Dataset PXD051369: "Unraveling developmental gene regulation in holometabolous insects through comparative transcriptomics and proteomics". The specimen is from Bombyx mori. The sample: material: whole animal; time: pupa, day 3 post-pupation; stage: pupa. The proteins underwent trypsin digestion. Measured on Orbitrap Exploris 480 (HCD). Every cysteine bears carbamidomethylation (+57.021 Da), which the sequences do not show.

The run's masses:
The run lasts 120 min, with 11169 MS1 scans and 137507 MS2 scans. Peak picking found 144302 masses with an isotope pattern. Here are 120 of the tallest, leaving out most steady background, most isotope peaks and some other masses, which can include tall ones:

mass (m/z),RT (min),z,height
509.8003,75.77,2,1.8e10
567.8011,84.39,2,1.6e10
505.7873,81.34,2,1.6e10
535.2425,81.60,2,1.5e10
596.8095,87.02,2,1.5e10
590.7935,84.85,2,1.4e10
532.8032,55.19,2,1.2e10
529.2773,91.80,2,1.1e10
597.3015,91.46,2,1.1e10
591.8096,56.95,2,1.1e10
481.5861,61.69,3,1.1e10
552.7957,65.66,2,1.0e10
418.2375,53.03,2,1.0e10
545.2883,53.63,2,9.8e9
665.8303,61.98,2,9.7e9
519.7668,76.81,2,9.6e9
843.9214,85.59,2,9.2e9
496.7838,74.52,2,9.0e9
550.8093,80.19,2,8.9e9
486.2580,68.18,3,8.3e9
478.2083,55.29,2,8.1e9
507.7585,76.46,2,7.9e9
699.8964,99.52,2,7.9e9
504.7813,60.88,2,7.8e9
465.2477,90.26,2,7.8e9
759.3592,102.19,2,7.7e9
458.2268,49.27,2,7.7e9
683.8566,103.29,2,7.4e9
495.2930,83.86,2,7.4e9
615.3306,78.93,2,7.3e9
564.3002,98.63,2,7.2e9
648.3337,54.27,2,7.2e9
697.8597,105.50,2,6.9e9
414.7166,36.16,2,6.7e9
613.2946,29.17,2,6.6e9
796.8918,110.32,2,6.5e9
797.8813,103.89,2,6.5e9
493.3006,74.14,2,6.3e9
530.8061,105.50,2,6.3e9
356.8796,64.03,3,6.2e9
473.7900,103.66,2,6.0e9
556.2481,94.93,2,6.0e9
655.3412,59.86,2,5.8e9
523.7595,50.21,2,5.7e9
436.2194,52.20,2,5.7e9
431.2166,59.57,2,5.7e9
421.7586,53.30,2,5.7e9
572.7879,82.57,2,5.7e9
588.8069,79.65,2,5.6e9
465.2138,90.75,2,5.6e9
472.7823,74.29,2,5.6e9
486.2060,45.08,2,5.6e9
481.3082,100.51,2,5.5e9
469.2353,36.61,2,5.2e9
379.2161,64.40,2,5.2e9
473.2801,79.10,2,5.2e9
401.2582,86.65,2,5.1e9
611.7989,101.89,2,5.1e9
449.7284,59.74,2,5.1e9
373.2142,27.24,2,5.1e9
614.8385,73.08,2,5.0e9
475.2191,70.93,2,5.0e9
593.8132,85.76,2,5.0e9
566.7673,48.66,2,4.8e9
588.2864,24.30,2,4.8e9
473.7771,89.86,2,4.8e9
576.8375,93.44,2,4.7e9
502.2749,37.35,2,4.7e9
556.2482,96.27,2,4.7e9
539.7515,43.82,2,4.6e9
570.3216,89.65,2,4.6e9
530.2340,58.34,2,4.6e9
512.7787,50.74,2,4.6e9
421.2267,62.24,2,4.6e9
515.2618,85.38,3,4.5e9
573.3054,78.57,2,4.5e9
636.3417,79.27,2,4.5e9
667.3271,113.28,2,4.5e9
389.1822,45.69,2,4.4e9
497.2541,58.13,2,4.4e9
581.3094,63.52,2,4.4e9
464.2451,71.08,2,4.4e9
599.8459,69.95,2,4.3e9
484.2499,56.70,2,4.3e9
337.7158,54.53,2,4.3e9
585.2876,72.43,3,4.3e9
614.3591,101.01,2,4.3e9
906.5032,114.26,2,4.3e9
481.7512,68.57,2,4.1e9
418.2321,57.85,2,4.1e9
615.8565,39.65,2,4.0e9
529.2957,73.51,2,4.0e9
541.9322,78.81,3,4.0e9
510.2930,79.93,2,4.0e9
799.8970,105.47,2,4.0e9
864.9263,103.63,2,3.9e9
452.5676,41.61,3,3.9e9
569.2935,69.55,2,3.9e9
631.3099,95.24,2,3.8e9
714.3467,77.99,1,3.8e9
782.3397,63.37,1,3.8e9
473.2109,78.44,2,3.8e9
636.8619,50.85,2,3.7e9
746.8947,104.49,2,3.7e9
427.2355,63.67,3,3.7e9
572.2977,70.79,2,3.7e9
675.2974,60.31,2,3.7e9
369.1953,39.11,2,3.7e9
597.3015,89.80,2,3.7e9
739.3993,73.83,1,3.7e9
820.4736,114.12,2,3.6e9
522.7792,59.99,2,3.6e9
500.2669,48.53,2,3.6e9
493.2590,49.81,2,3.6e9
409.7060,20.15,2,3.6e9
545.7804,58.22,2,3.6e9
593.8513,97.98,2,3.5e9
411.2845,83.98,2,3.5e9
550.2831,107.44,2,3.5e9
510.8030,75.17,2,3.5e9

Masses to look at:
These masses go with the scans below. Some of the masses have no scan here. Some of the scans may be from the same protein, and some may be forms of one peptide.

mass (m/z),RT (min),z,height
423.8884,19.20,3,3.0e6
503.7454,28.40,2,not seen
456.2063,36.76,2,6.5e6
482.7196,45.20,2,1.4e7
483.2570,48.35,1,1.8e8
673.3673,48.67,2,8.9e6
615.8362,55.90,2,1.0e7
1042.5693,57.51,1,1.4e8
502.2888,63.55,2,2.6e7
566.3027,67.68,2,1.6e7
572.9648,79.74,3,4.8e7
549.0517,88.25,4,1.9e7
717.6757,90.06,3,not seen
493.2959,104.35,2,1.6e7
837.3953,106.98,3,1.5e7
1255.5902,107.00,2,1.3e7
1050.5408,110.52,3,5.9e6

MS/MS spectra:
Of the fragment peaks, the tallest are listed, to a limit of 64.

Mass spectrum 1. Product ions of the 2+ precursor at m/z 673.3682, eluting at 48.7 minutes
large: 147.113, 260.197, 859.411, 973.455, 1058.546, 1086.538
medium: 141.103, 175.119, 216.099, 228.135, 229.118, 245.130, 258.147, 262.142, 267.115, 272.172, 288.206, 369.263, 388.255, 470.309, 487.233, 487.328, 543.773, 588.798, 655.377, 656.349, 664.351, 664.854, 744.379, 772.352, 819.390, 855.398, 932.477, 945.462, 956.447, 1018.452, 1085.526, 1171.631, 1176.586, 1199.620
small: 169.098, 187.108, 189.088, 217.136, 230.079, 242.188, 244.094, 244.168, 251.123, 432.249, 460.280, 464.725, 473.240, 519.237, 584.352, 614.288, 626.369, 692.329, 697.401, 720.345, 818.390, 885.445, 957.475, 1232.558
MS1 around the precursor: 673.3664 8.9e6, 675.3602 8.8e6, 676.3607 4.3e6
Marked peaks: y1 +K 147.113, y2 +I 260.197, y4 +NL 487.328, b3 +RLV 369.263, b4 +T 470.309, b6 +GG 584.352, b7 +C 744.379, b8 +D 859.411, b9 +N 973.455, b9++ 487.233, b10 +L 1086.538, b10++ 543.773, b11 +I 1199.620, y2-H2O 242.188, a9 945.462, a10 1058.546, a11 1171.631, parent-NH3++ 664.854, internal-TGG 216.099, internal-NL 228.135, internal-DN 230.079, internal-VTG 258.147
Possible peptides:
#1 RLVTGGCDNLIK | 0.99
Protein: Protein SEC13 homolog (101741617, A0A8R2ANM5)

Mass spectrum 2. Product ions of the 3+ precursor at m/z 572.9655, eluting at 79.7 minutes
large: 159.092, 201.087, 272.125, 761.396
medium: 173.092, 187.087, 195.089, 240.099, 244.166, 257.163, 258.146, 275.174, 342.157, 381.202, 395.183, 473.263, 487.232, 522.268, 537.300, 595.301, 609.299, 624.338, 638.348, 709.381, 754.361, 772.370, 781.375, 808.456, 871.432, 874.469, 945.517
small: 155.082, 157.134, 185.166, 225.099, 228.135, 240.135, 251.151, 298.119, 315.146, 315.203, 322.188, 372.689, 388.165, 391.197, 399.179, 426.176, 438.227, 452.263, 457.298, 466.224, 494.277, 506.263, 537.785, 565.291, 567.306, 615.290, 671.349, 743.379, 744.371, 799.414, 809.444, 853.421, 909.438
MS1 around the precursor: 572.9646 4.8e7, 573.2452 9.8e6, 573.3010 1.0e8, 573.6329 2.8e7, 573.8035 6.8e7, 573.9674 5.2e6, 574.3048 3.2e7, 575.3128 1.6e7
Marked peaks: y2 +PK 244.166, y4 +AH 452.263, y5 +W 638.348, y6 +A 709.381, y7 +V 808.456, b2 +GH 195.089, b3 +F 342.157, b4 +G 399.179, b6 +PV 595.301, b7 +W 781.375, b7++ 391.197, b8 +Q 909.438, a6 567.306, internal-WAH 395.183, internal-AWAH 466.224, W immonium 159.092
Possible peptides:
#1 GHFGPVWQVAWAHPK | 0.99
Protein: Protein SEC13 homolog (101741617, A0A8R2ANM5)

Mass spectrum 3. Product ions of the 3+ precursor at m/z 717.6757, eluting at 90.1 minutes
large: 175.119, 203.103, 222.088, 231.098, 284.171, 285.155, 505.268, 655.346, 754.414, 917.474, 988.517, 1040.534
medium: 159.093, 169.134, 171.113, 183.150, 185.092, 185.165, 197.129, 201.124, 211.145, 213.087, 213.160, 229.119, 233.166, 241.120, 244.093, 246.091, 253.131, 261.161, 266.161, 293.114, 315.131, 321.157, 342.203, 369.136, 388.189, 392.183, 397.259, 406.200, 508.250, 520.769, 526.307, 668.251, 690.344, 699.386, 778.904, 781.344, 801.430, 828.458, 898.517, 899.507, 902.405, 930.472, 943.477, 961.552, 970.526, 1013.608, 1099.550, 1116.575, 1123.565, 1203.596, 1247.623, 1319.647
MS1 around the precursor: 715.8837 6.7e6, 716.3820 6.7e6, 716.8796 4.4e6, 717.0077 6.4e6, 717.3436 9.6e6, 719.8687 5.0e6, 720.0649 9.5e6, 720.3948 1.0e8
Marked peaks: y2 +HK 284.171, y3 +L 397.259, y4 +E 526.307, y5 +E 655.346, y6 +V 754.414, y7 +Y 917.474, y8 +A 988.517, y9 +Q 1116.575, y10 +M 1247.623, b2 +LG 171.113, b3 +N 285.155, b9 902.405, y2-H2O 266.161, y9-NH3 1099.550, internal-ANE 315.131, internal-YVE 392.183
Possible peptides:
#1 LGNMTANEAMQAYVEELHK at M+2 | 0.98
Protein: ACB domain-containing protein (A0A8R2GD87)

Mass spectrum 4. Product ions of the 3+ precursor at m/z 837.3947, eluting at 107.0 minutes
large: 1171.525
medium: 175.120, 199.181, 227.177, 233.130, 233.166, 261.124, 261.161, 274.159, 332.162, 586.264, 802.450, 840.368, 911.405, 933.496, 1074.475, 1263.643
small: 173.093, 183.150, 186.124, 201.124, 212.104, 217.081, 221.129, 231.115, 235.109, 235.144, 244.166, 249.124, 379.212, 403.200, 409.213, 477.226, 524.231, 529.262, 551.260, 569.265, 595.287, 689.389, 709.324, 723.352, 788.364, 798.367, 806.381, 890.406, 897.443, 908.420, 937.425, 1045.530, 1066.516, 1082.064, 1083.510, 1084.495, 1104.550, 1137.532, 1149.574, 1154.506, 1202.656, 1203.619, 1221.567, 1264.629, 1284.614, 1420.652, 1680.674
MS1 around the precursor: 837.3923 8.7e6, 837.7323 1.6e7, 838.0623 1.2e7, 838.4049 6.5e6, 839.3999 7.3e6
Marked peaks: y1 +R 175.120, y3 +FG 379.212, y5 +SE 595.287, y6 +N 709.324, y7 +M 840.368, y8 +A 911.405, y9 +Y 1074.475, y10 +P 1171.525, y10++ 586.264, y11 +I 1284.614, b2 +FT 249.124, y10-NH3 1154.506, b2-H2O 231.115, b3-H2O 332.162, b4-H2O 403.200, b9-H2O 908.420, b11-H2O 1137.532, a2 221.129, internal-TA 173.093, internal-DT 217.081, internal-PY-CO 233.130, internal-YA 235.109, internal-PY 261.124
Possible peptides:
#1 FTTAFADTAQTAIPYAMNSEFGR | 0.90
Protein: Synaptobrevin (733071, Q157R9)

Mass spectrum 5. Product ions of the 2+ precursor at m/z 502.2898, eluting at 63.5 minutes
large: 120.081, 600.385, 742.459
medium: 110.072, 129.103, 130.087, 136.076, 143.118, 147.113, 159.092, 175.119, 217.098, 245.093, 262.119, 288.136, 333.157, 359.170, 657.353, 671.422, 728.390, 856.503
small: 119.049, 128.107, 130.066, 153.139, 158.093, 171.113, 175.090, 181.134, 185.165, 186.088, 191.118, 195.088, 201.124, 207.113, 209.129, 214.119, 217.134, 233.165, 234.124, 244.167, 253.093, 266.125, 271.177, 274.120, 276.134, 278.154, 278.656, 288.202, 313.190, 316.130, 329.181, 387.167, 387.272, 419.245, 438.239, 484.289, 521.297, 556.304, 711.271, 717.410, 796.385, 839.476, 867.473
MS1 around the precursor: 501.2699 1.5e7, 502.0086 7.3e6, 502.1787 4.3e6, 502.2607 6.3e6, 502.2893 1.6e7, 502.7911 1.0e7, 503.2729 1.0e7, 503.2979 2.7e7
Marked peaks: y1 +R 175.119, y2 +I 288.202, y3 +V 387.272, y5 +VN 600.385, y6 +A 671.422, y7 +A 742.459, y8 +N 856.503, b2 +FN 262.119, b3 +A 333.157, y1-NH3 158.093, y2-NH3 271.177, y4-NH3 484.289, y8-NH3 839.476, b2-NH3 245.093, b3-NH3 316.130, b4-NH3 387.167, a2 234.124, internal-AV-CO 143.118, internal-AV 171.113, internal-NA 186.088, internal-VN 214.119, internal-VNV 313.190, F immonium 120.081
Possible peptides:
#1 FNAAVNVIR | 0.99
Protein: ACB domain-containing protein (A0A8R2GD87)

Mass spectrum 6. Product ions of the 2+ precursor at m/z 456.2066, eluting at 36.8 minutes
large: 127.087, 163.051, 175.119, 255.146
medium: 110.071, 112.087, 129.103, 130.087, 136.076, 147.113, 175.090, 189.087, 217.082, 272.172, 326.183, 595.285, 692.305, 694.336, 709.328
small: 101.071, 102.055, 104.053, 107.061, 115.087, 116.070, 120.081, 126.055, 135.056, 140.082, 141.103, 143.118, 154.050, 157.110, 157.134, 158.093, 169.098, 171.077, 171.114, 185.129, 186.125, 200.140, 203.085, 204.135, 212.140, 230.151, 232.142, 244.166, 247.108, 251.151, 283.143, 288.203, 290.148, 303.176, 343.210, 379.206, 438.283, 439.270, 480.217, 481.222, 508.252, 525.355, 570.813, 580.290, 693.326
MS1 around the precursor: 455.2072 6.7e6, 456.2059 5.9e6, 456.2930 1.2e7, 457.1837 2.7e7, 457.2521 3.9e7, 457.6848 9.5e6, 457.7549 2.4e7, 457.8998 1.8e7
Relative to scan 4, this peptide measures about 1598.76 Da lighter. Recurring here: that scan's y1, y3, y5 and y6.
Marked peaks: y1 +R 175.119, y2 +G 232.142, y3 +F 379.206, y4 +E 508.252, y5 +S 595.285, y6 +N 709.328, b2 +AM 203.085, y1-H2O 157.110, y1-NH3 158.093, y6-NH3 692.305, a2 175.090, E immonium 102.055, M immonium 104.053, R-NH3 immonium 112.087, F immonium 120.081
Possible peptides:
#1 AMNSEFGR | 0.99
Protein: Synaptobrevin (733071, Q157R9)

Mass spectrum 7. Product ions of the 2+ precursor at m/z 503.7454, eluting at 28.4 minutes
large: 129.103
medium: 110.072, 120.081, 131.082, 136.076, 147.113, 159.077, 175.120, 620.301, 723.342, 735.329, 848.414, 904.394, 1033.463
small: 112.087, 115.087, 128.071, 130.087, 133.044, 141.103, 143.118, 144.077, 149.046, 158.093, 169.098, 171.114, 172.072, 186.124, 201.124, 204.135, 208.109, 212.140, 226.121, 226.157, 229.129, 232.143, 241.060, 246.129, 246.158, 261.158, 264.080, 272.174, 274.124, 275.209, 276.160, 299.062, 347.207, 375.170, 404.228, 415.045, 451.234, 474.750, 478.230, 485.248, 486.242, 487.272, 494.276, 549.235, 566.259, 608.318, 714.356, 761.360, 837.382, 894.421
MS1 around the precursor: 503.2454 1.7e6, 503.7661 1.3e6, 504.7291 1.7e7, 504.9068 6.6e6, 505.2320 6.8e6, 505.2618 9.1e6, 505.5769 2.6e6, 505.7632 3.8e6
Marked peaks: y1 +R 175.120, y3 +TQ 404.228, y5 +DT 620.301, y6 +D 735.329, y7 +L 848.414, b2 +SA 159.077, y1-NH3 158.093, a2 131.082, R-NH3 immonium 112.087
Possible peptides:
#1 SALDDTTQR | 0.80
#2 none of these | 0.20
Protein: TATA element modulatory factor 1 TATA binding domain-containing protein (101746238, A0A8R1WI08), if the peptide is right
Probably mixed in: NGNDNFTAR [z=2] - b2 172.072, y2 246.158, y3 347.207, y4 494.276, y5 608.318, y6 723.342, y7 837.382

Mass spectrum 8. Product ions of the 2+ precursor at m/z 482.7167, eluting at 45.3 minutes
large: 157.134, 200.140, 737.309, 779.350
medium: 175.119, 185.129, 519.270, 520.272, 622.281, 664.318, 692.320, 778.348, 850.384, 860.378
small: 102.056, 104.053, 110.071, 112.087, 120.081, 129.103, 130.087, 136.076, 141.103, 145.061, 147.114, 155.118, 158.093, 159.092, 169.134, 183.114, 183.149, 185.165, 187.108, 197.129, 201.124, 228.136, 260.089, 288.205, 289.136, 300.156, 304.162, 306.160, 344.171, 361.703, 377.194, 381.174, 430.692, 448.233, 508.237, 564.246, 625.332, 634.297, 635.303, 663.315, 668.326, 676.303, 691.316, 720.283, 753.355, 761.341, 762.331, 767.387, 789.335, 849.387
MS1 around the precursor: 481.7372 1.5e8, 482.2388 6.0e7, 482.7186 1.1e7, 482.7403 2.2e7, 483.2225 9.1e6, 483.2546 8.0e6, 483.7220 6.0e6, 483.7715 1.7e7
Marked peaks: y1 +R 175.119, y2 +M 306.160, y3 +A 377.194, y4 +M 508.237, y5 +N 622.281, y6 +D 737.309, b2 +NI 228.136, y1-NH3 158.093, y2-NH3 289.136, y6-NH3 720.283, a2 200.140, M immonium 104.053, R-NH3 immonium 112.087
Possible peptides:
#1 NIDNMAMR | 0.90
Protein: Synaptobrevin (733071, Q157R9)

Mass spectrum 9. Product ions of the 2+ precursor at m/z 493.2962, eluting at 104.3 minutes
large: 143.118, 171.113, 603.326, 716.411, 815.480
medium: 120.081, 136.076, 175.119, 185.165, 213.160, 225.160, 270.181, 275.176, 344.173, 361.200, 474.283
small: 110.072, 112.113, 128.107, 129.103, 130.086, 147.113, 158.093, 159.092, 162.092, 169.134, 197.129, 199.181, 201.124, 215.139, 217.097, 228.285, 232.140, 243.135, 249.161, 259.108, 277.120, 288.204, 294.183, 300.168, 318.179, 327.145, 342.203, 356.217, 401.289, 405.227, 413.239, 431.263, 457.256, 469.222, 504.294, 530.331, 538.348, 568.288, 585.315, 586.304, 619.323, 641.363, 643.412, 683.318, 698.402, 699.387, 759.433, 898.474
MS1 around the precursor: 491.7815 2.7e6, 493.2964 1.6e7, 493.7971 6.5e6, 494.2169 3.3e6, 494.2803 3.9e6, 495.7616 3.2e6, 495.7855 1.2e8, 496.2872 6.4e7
Marked peaks: y1 +R 175.119, y2 +W 361.200, y3 +L 474.283, y4 +E 603.326, y5 +L 716.411, y6 +V 815.480, b2 +GL 171.113, b3 +V 270.181, y1-NH3 158.093, y2-NH3 344.173, y3-NH3 457.256, y4-H2O 585.315, y4-NH3 586.304, y5-H2O 698.402, y5-NH3 699.387, a2 143.118, internal-LV-CO 185.165, internal-LV 213.160, internal-LE-CO 215.139, internal-LE 243.135, internal-VLE 342.203, internal-LEL 356.217, W immonium 159.092
Possible peptides:
#1 GLVLELWR | 0.99
Protein: Dicarbonyl L-xylulose reductase (732969, Q1HPW6)

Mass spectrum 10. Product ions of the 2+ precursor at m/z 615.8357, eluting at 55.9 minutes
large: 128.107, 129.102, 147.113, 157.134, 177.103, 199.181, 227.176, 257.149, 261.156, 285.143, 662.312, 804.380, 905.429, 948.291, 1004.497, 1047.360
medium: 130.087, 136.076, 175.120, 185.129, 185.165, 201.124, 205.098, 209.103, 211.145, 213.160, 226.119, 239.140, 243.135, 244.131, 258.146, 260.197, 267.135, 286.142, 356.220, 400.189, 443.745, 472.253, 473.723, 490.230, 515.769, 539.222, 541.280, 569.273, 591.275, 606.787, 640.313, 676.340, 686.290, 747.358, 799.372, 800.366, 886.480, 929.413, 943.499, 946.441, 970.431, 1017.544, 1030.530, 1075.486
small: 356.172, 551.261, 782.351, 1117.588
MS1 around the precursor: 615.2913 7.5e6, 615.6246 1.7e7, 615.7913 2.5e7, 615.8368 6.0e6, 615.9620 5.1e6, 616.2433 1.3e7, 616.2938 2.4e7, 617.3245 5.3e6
Marked peaks: y1 +R 175.120, y7 747.358, y8 +G 804.380, y9 +T 905.429, y10 +V 1004.497, y11 +L 1117.588, b2 +IL 227.176, a2 199.181
Possible peptides:
#1 ILVTGGCQGIGR | 0.99
Protein: Dicarbonyl L-xylulose reductase (732969, Q1HPW6)

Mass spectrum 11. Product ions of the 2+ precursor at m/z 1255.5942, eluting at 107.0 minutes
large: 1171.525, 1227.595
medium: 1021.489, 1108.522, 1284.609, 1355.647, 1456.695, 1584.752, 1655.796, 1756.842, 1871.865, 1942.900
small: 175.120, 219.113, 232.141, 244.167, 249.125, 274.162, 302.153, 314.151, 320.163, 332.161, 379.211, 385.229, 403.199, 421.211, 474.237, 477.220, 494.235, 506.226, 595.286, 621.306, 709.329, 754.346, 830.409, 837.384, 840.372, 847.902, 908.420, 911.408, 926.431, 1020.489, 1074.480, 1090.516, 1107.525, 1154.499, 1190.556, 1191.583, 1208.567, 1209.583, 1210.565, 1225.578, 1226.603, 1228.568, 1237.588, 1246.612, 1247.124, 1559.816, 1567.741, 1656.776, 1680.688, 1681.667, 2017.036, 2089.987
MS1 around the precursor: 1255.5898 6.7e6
Same neutral mass as scan 4, at another charge and at about the same time. Shared peaks include scan 4's y3, y5, y6, y7, y8, y9, y10 and y11.
Marked peaks: y1 +R 175.120, y2 +G 232.141, y3 +F 379.211, y5 +SE 595.286, y6 +N 709.329, y7 +M 840.372, y8 +A 911.408, y9 +Y 1074.480, y10 +P 1171.525, y11 +I 1284.609, y12 +A 1355.647, y13 +T 1456.695, y14 +Q 1584.752, y15 +A 1655.796, y16 +T 1756.842, y17 +D 1871.865, y18 +A 1942.900, y19 +F 2089.987, b2 +FT 249.125, b4 +TA 421.211, b7 +FAD 754.346, b9 +TA 926.431, y10-NH3 1154.499, y14-NH3 1567.741, b3-H2O 332.161, b4-H2O 403.199, b6-H2O 621.306, b8-H2O 837.384, b9-H2O 908.420, b12-H2O 1208.567, internal-AF 219.113, internal-TAF-H2O 302.153, internal-TAF 320.163
Possible peptides:
#1 FTTAFADTAQTAIPYAMNSEFGR | 0.99
Protein: Synaptobrevin (733071, Q157R9)

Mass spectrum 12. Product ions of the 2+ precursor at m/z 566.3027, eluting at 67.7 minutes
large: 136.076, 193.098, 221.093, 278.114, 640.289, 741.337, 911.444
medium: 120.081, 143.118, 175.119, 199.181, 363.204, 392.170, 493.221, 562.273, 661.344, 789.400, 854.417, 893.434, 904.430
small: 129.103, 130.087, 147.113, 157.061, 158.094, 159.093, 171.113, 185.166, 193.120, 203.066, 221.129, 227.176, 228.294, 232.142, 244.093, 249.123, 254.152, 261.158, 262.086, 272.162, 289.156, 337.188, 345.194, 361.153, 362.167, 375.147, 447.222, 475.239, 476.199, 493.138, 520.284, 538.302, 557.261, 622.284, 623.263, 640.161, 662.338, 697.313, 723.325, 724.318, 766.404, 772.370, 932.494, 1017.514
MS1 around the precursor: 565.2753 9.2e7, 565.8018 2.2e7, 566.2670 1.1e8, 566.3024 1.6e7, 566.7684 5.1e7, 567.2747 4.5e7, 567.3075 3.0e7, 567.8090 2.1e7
Marked peaks: y1 +R 175.119, y4 +GGW 475.239, y5 +S 562.273, y6 +V 661.344, y7 +Q 789.400, y8 +D 904.430, y9 +L 1017.514, b2 +IL 227.176, y1-NH3 158.094, y7-NH3 772.370, a2 199.181, W immonium 159.093
Possible peptides:
#1 ILDQVSGGWR at M+1 | 0.90
Protein: ACB domain-containing protein (A0A8R2GD87)

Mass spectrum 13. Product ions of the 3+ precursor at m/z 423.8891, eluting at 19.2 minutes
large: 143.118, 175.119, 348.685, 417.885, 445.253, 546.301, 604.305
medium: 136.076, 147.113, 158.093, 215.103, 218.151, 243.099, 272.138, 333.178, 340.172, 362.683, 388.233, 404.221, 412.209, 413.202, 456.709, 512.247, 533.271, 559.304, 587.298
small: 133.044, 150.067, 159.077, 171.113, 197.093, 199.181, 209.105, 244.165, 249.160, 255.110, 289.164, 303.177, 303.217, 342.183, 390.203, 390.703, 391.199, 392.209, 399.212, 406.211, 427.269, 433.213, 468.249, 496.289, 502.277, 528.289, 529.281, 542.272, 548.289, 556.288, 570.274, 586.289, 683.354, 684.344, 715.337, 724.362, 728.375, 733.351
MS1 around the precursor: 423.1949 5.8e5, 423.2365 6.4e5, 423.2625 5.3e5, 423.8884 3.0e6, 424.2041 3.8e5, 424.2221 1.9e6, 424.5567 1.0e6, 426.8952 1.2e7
Marked peaks: no assignments
Possible peptides: no peptide assigned

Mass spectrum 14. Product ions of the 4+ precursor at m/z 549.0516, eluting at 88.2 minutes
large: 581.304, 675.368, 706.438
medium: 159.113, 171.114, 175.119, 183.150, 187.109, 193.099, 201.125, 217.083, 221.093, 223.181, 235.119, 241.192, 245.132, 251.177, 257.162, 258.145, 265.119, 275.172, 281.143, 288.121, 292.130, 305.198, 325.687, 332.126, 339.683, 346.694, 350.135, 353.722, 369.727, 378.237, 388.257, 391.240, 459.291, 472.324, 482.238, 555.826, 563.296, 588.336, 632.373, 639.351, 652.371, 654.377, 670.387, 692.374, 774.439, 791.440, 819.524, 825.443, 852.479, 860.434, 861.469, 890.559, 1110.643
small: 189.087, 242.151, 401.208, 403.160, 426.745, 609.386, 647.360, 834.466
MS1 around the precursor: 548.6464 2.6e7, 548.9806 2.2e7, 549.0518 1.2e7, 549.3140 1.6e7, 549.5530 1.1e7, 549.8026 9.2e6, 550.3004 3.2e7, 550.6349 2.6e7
Marked peaks: no assignments
Possible peptides: unidentified

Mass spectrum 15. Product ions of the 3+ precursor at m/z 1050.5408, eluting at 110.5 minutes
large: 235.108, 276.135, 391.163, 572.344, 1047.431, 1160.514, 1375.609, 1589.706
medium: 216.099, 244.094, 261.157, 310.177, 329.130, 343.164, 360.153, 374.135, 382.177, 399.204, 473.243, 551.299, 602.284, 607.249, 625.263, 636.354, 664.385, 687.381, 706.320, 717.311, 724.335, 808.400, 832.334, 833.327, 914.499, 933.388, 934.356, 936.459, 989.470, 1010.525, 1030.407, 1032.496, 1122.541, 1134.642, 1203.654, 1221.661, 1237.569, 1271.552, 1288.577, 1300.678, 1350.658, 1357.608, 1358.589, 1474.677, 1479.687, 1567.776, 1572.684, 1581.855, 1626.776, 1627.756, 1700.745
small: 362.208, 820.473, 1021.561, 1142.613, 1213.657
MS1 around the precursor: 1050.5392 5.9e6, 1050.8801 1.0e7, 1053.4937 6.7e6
Marked peaks: y2 +NK 261.157, y3 +T 362.208, y5 +PL 572.344, y6 +D 687.381, y8 +NL 914.499, y10 +DL 1142.613, y11 +A 1213.657, y12 +S 1300.678, y15 +PAL 1581.855, b6 551.299, b7 +I 664.385, b9 +GV 820.473, b11 +NS 1021.561, b12 +I 1134.642, b13 +S 1221.661, b15 +WC 1567.776, b13-H2O 1203.654
Possible peptides:
#1 ITGAHAIGVNSISWCPALSADLNLDPLTNK at M+1 | 0.99
Protein: Protein SEC13 homolog (101741617, A0A8R2ANM5)

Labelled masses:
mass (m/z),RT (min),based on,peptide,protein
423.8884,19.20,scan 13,unassigned,-
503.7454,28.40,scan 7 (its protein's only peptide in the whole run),SALDDTTQR (uncertain),"TATA element modulatory factor 1 TATA binding domain-containing protein (A0A8R1WI08), if the peptide is right (rests on one peptide)"
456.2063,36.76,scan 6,AMNSEFGR,Synaptobrevin (Q157R9)
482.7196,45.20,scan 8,NIDNMAMR,Synaptobrevin (Q157R9)
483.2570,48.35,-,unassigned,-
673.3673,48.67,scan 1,RLVTGGCDNLIK,Protein SEC13 homolog (A0A8R2ANM5)
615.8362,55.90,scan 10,ILVTGGCQGIGR,Dicarbonyl L-xylulose reductase (Q1HPW6)
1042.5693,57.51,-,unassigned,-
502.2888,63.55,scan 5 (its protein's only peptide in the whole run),FNAAVNVIR,ACB domain-containing protein (A0A8R2GD87) (rests on one peptide)
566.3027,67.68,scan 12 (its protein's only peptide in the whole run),ILDQVSGGWR at M+1,ACB domain-containing protein (A0A8R2GD87) (rests on one peptide)
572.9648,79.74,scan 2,GHFGPVWQVAWAHPK,Protein SEC13 homolog (A0A8R2ANM5)
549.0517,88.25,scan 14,unassigned,-
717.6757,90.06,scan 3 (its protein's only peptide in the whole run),LGNMTANEAMQAYVEELHK at M+2,ACB domain-containing protein (A0A8R2GD87) (rests on one peptide)
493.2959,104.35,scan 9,GLVLELWR,Dicarbonyl L-xylulose reductase (Q1HPW6)
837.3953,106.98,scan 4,FTTAFADTAQTAIPYAMNSEFGR,Synaptobrevin (Q157R9)
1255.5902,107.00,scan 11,FTTAFADTAQTAIPYAMNSEFGR,Synaptobrevin (Q157R9)
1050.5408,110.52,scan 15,ITGAHAIGVNSISWCPALSADLNLDPLTNK at M+1,Protein SEC13 homolog (A0A8R2ANM5)

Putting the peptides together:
- Scans 1, 2 and 15: 3 peptides of Protein SEC13 homolog (101741617, A0A8R2ANM5). These scans cover residues 55-69, 145-174 and 179-190 of its 313 residues.
- Scans 3, 5 and 12: 3 peptides of ACB domain-containing protein (A0A8R2GD87). These scans cover residues 7-15, 67-85 and 224-233 of its 266 residues.
- Scans 4, 6, 8 and 11: 3 peptides of Synaptobrevin (733071, Q157R9). These scans cover residues 86-108 and 141-148 of its 217 residues.
- Scans 9 and 10: 2 peptides of Dicarbonyl L-xylulose reductase (732969, Q1HPW6). These scans cover residues 10-29 of its 244 residues.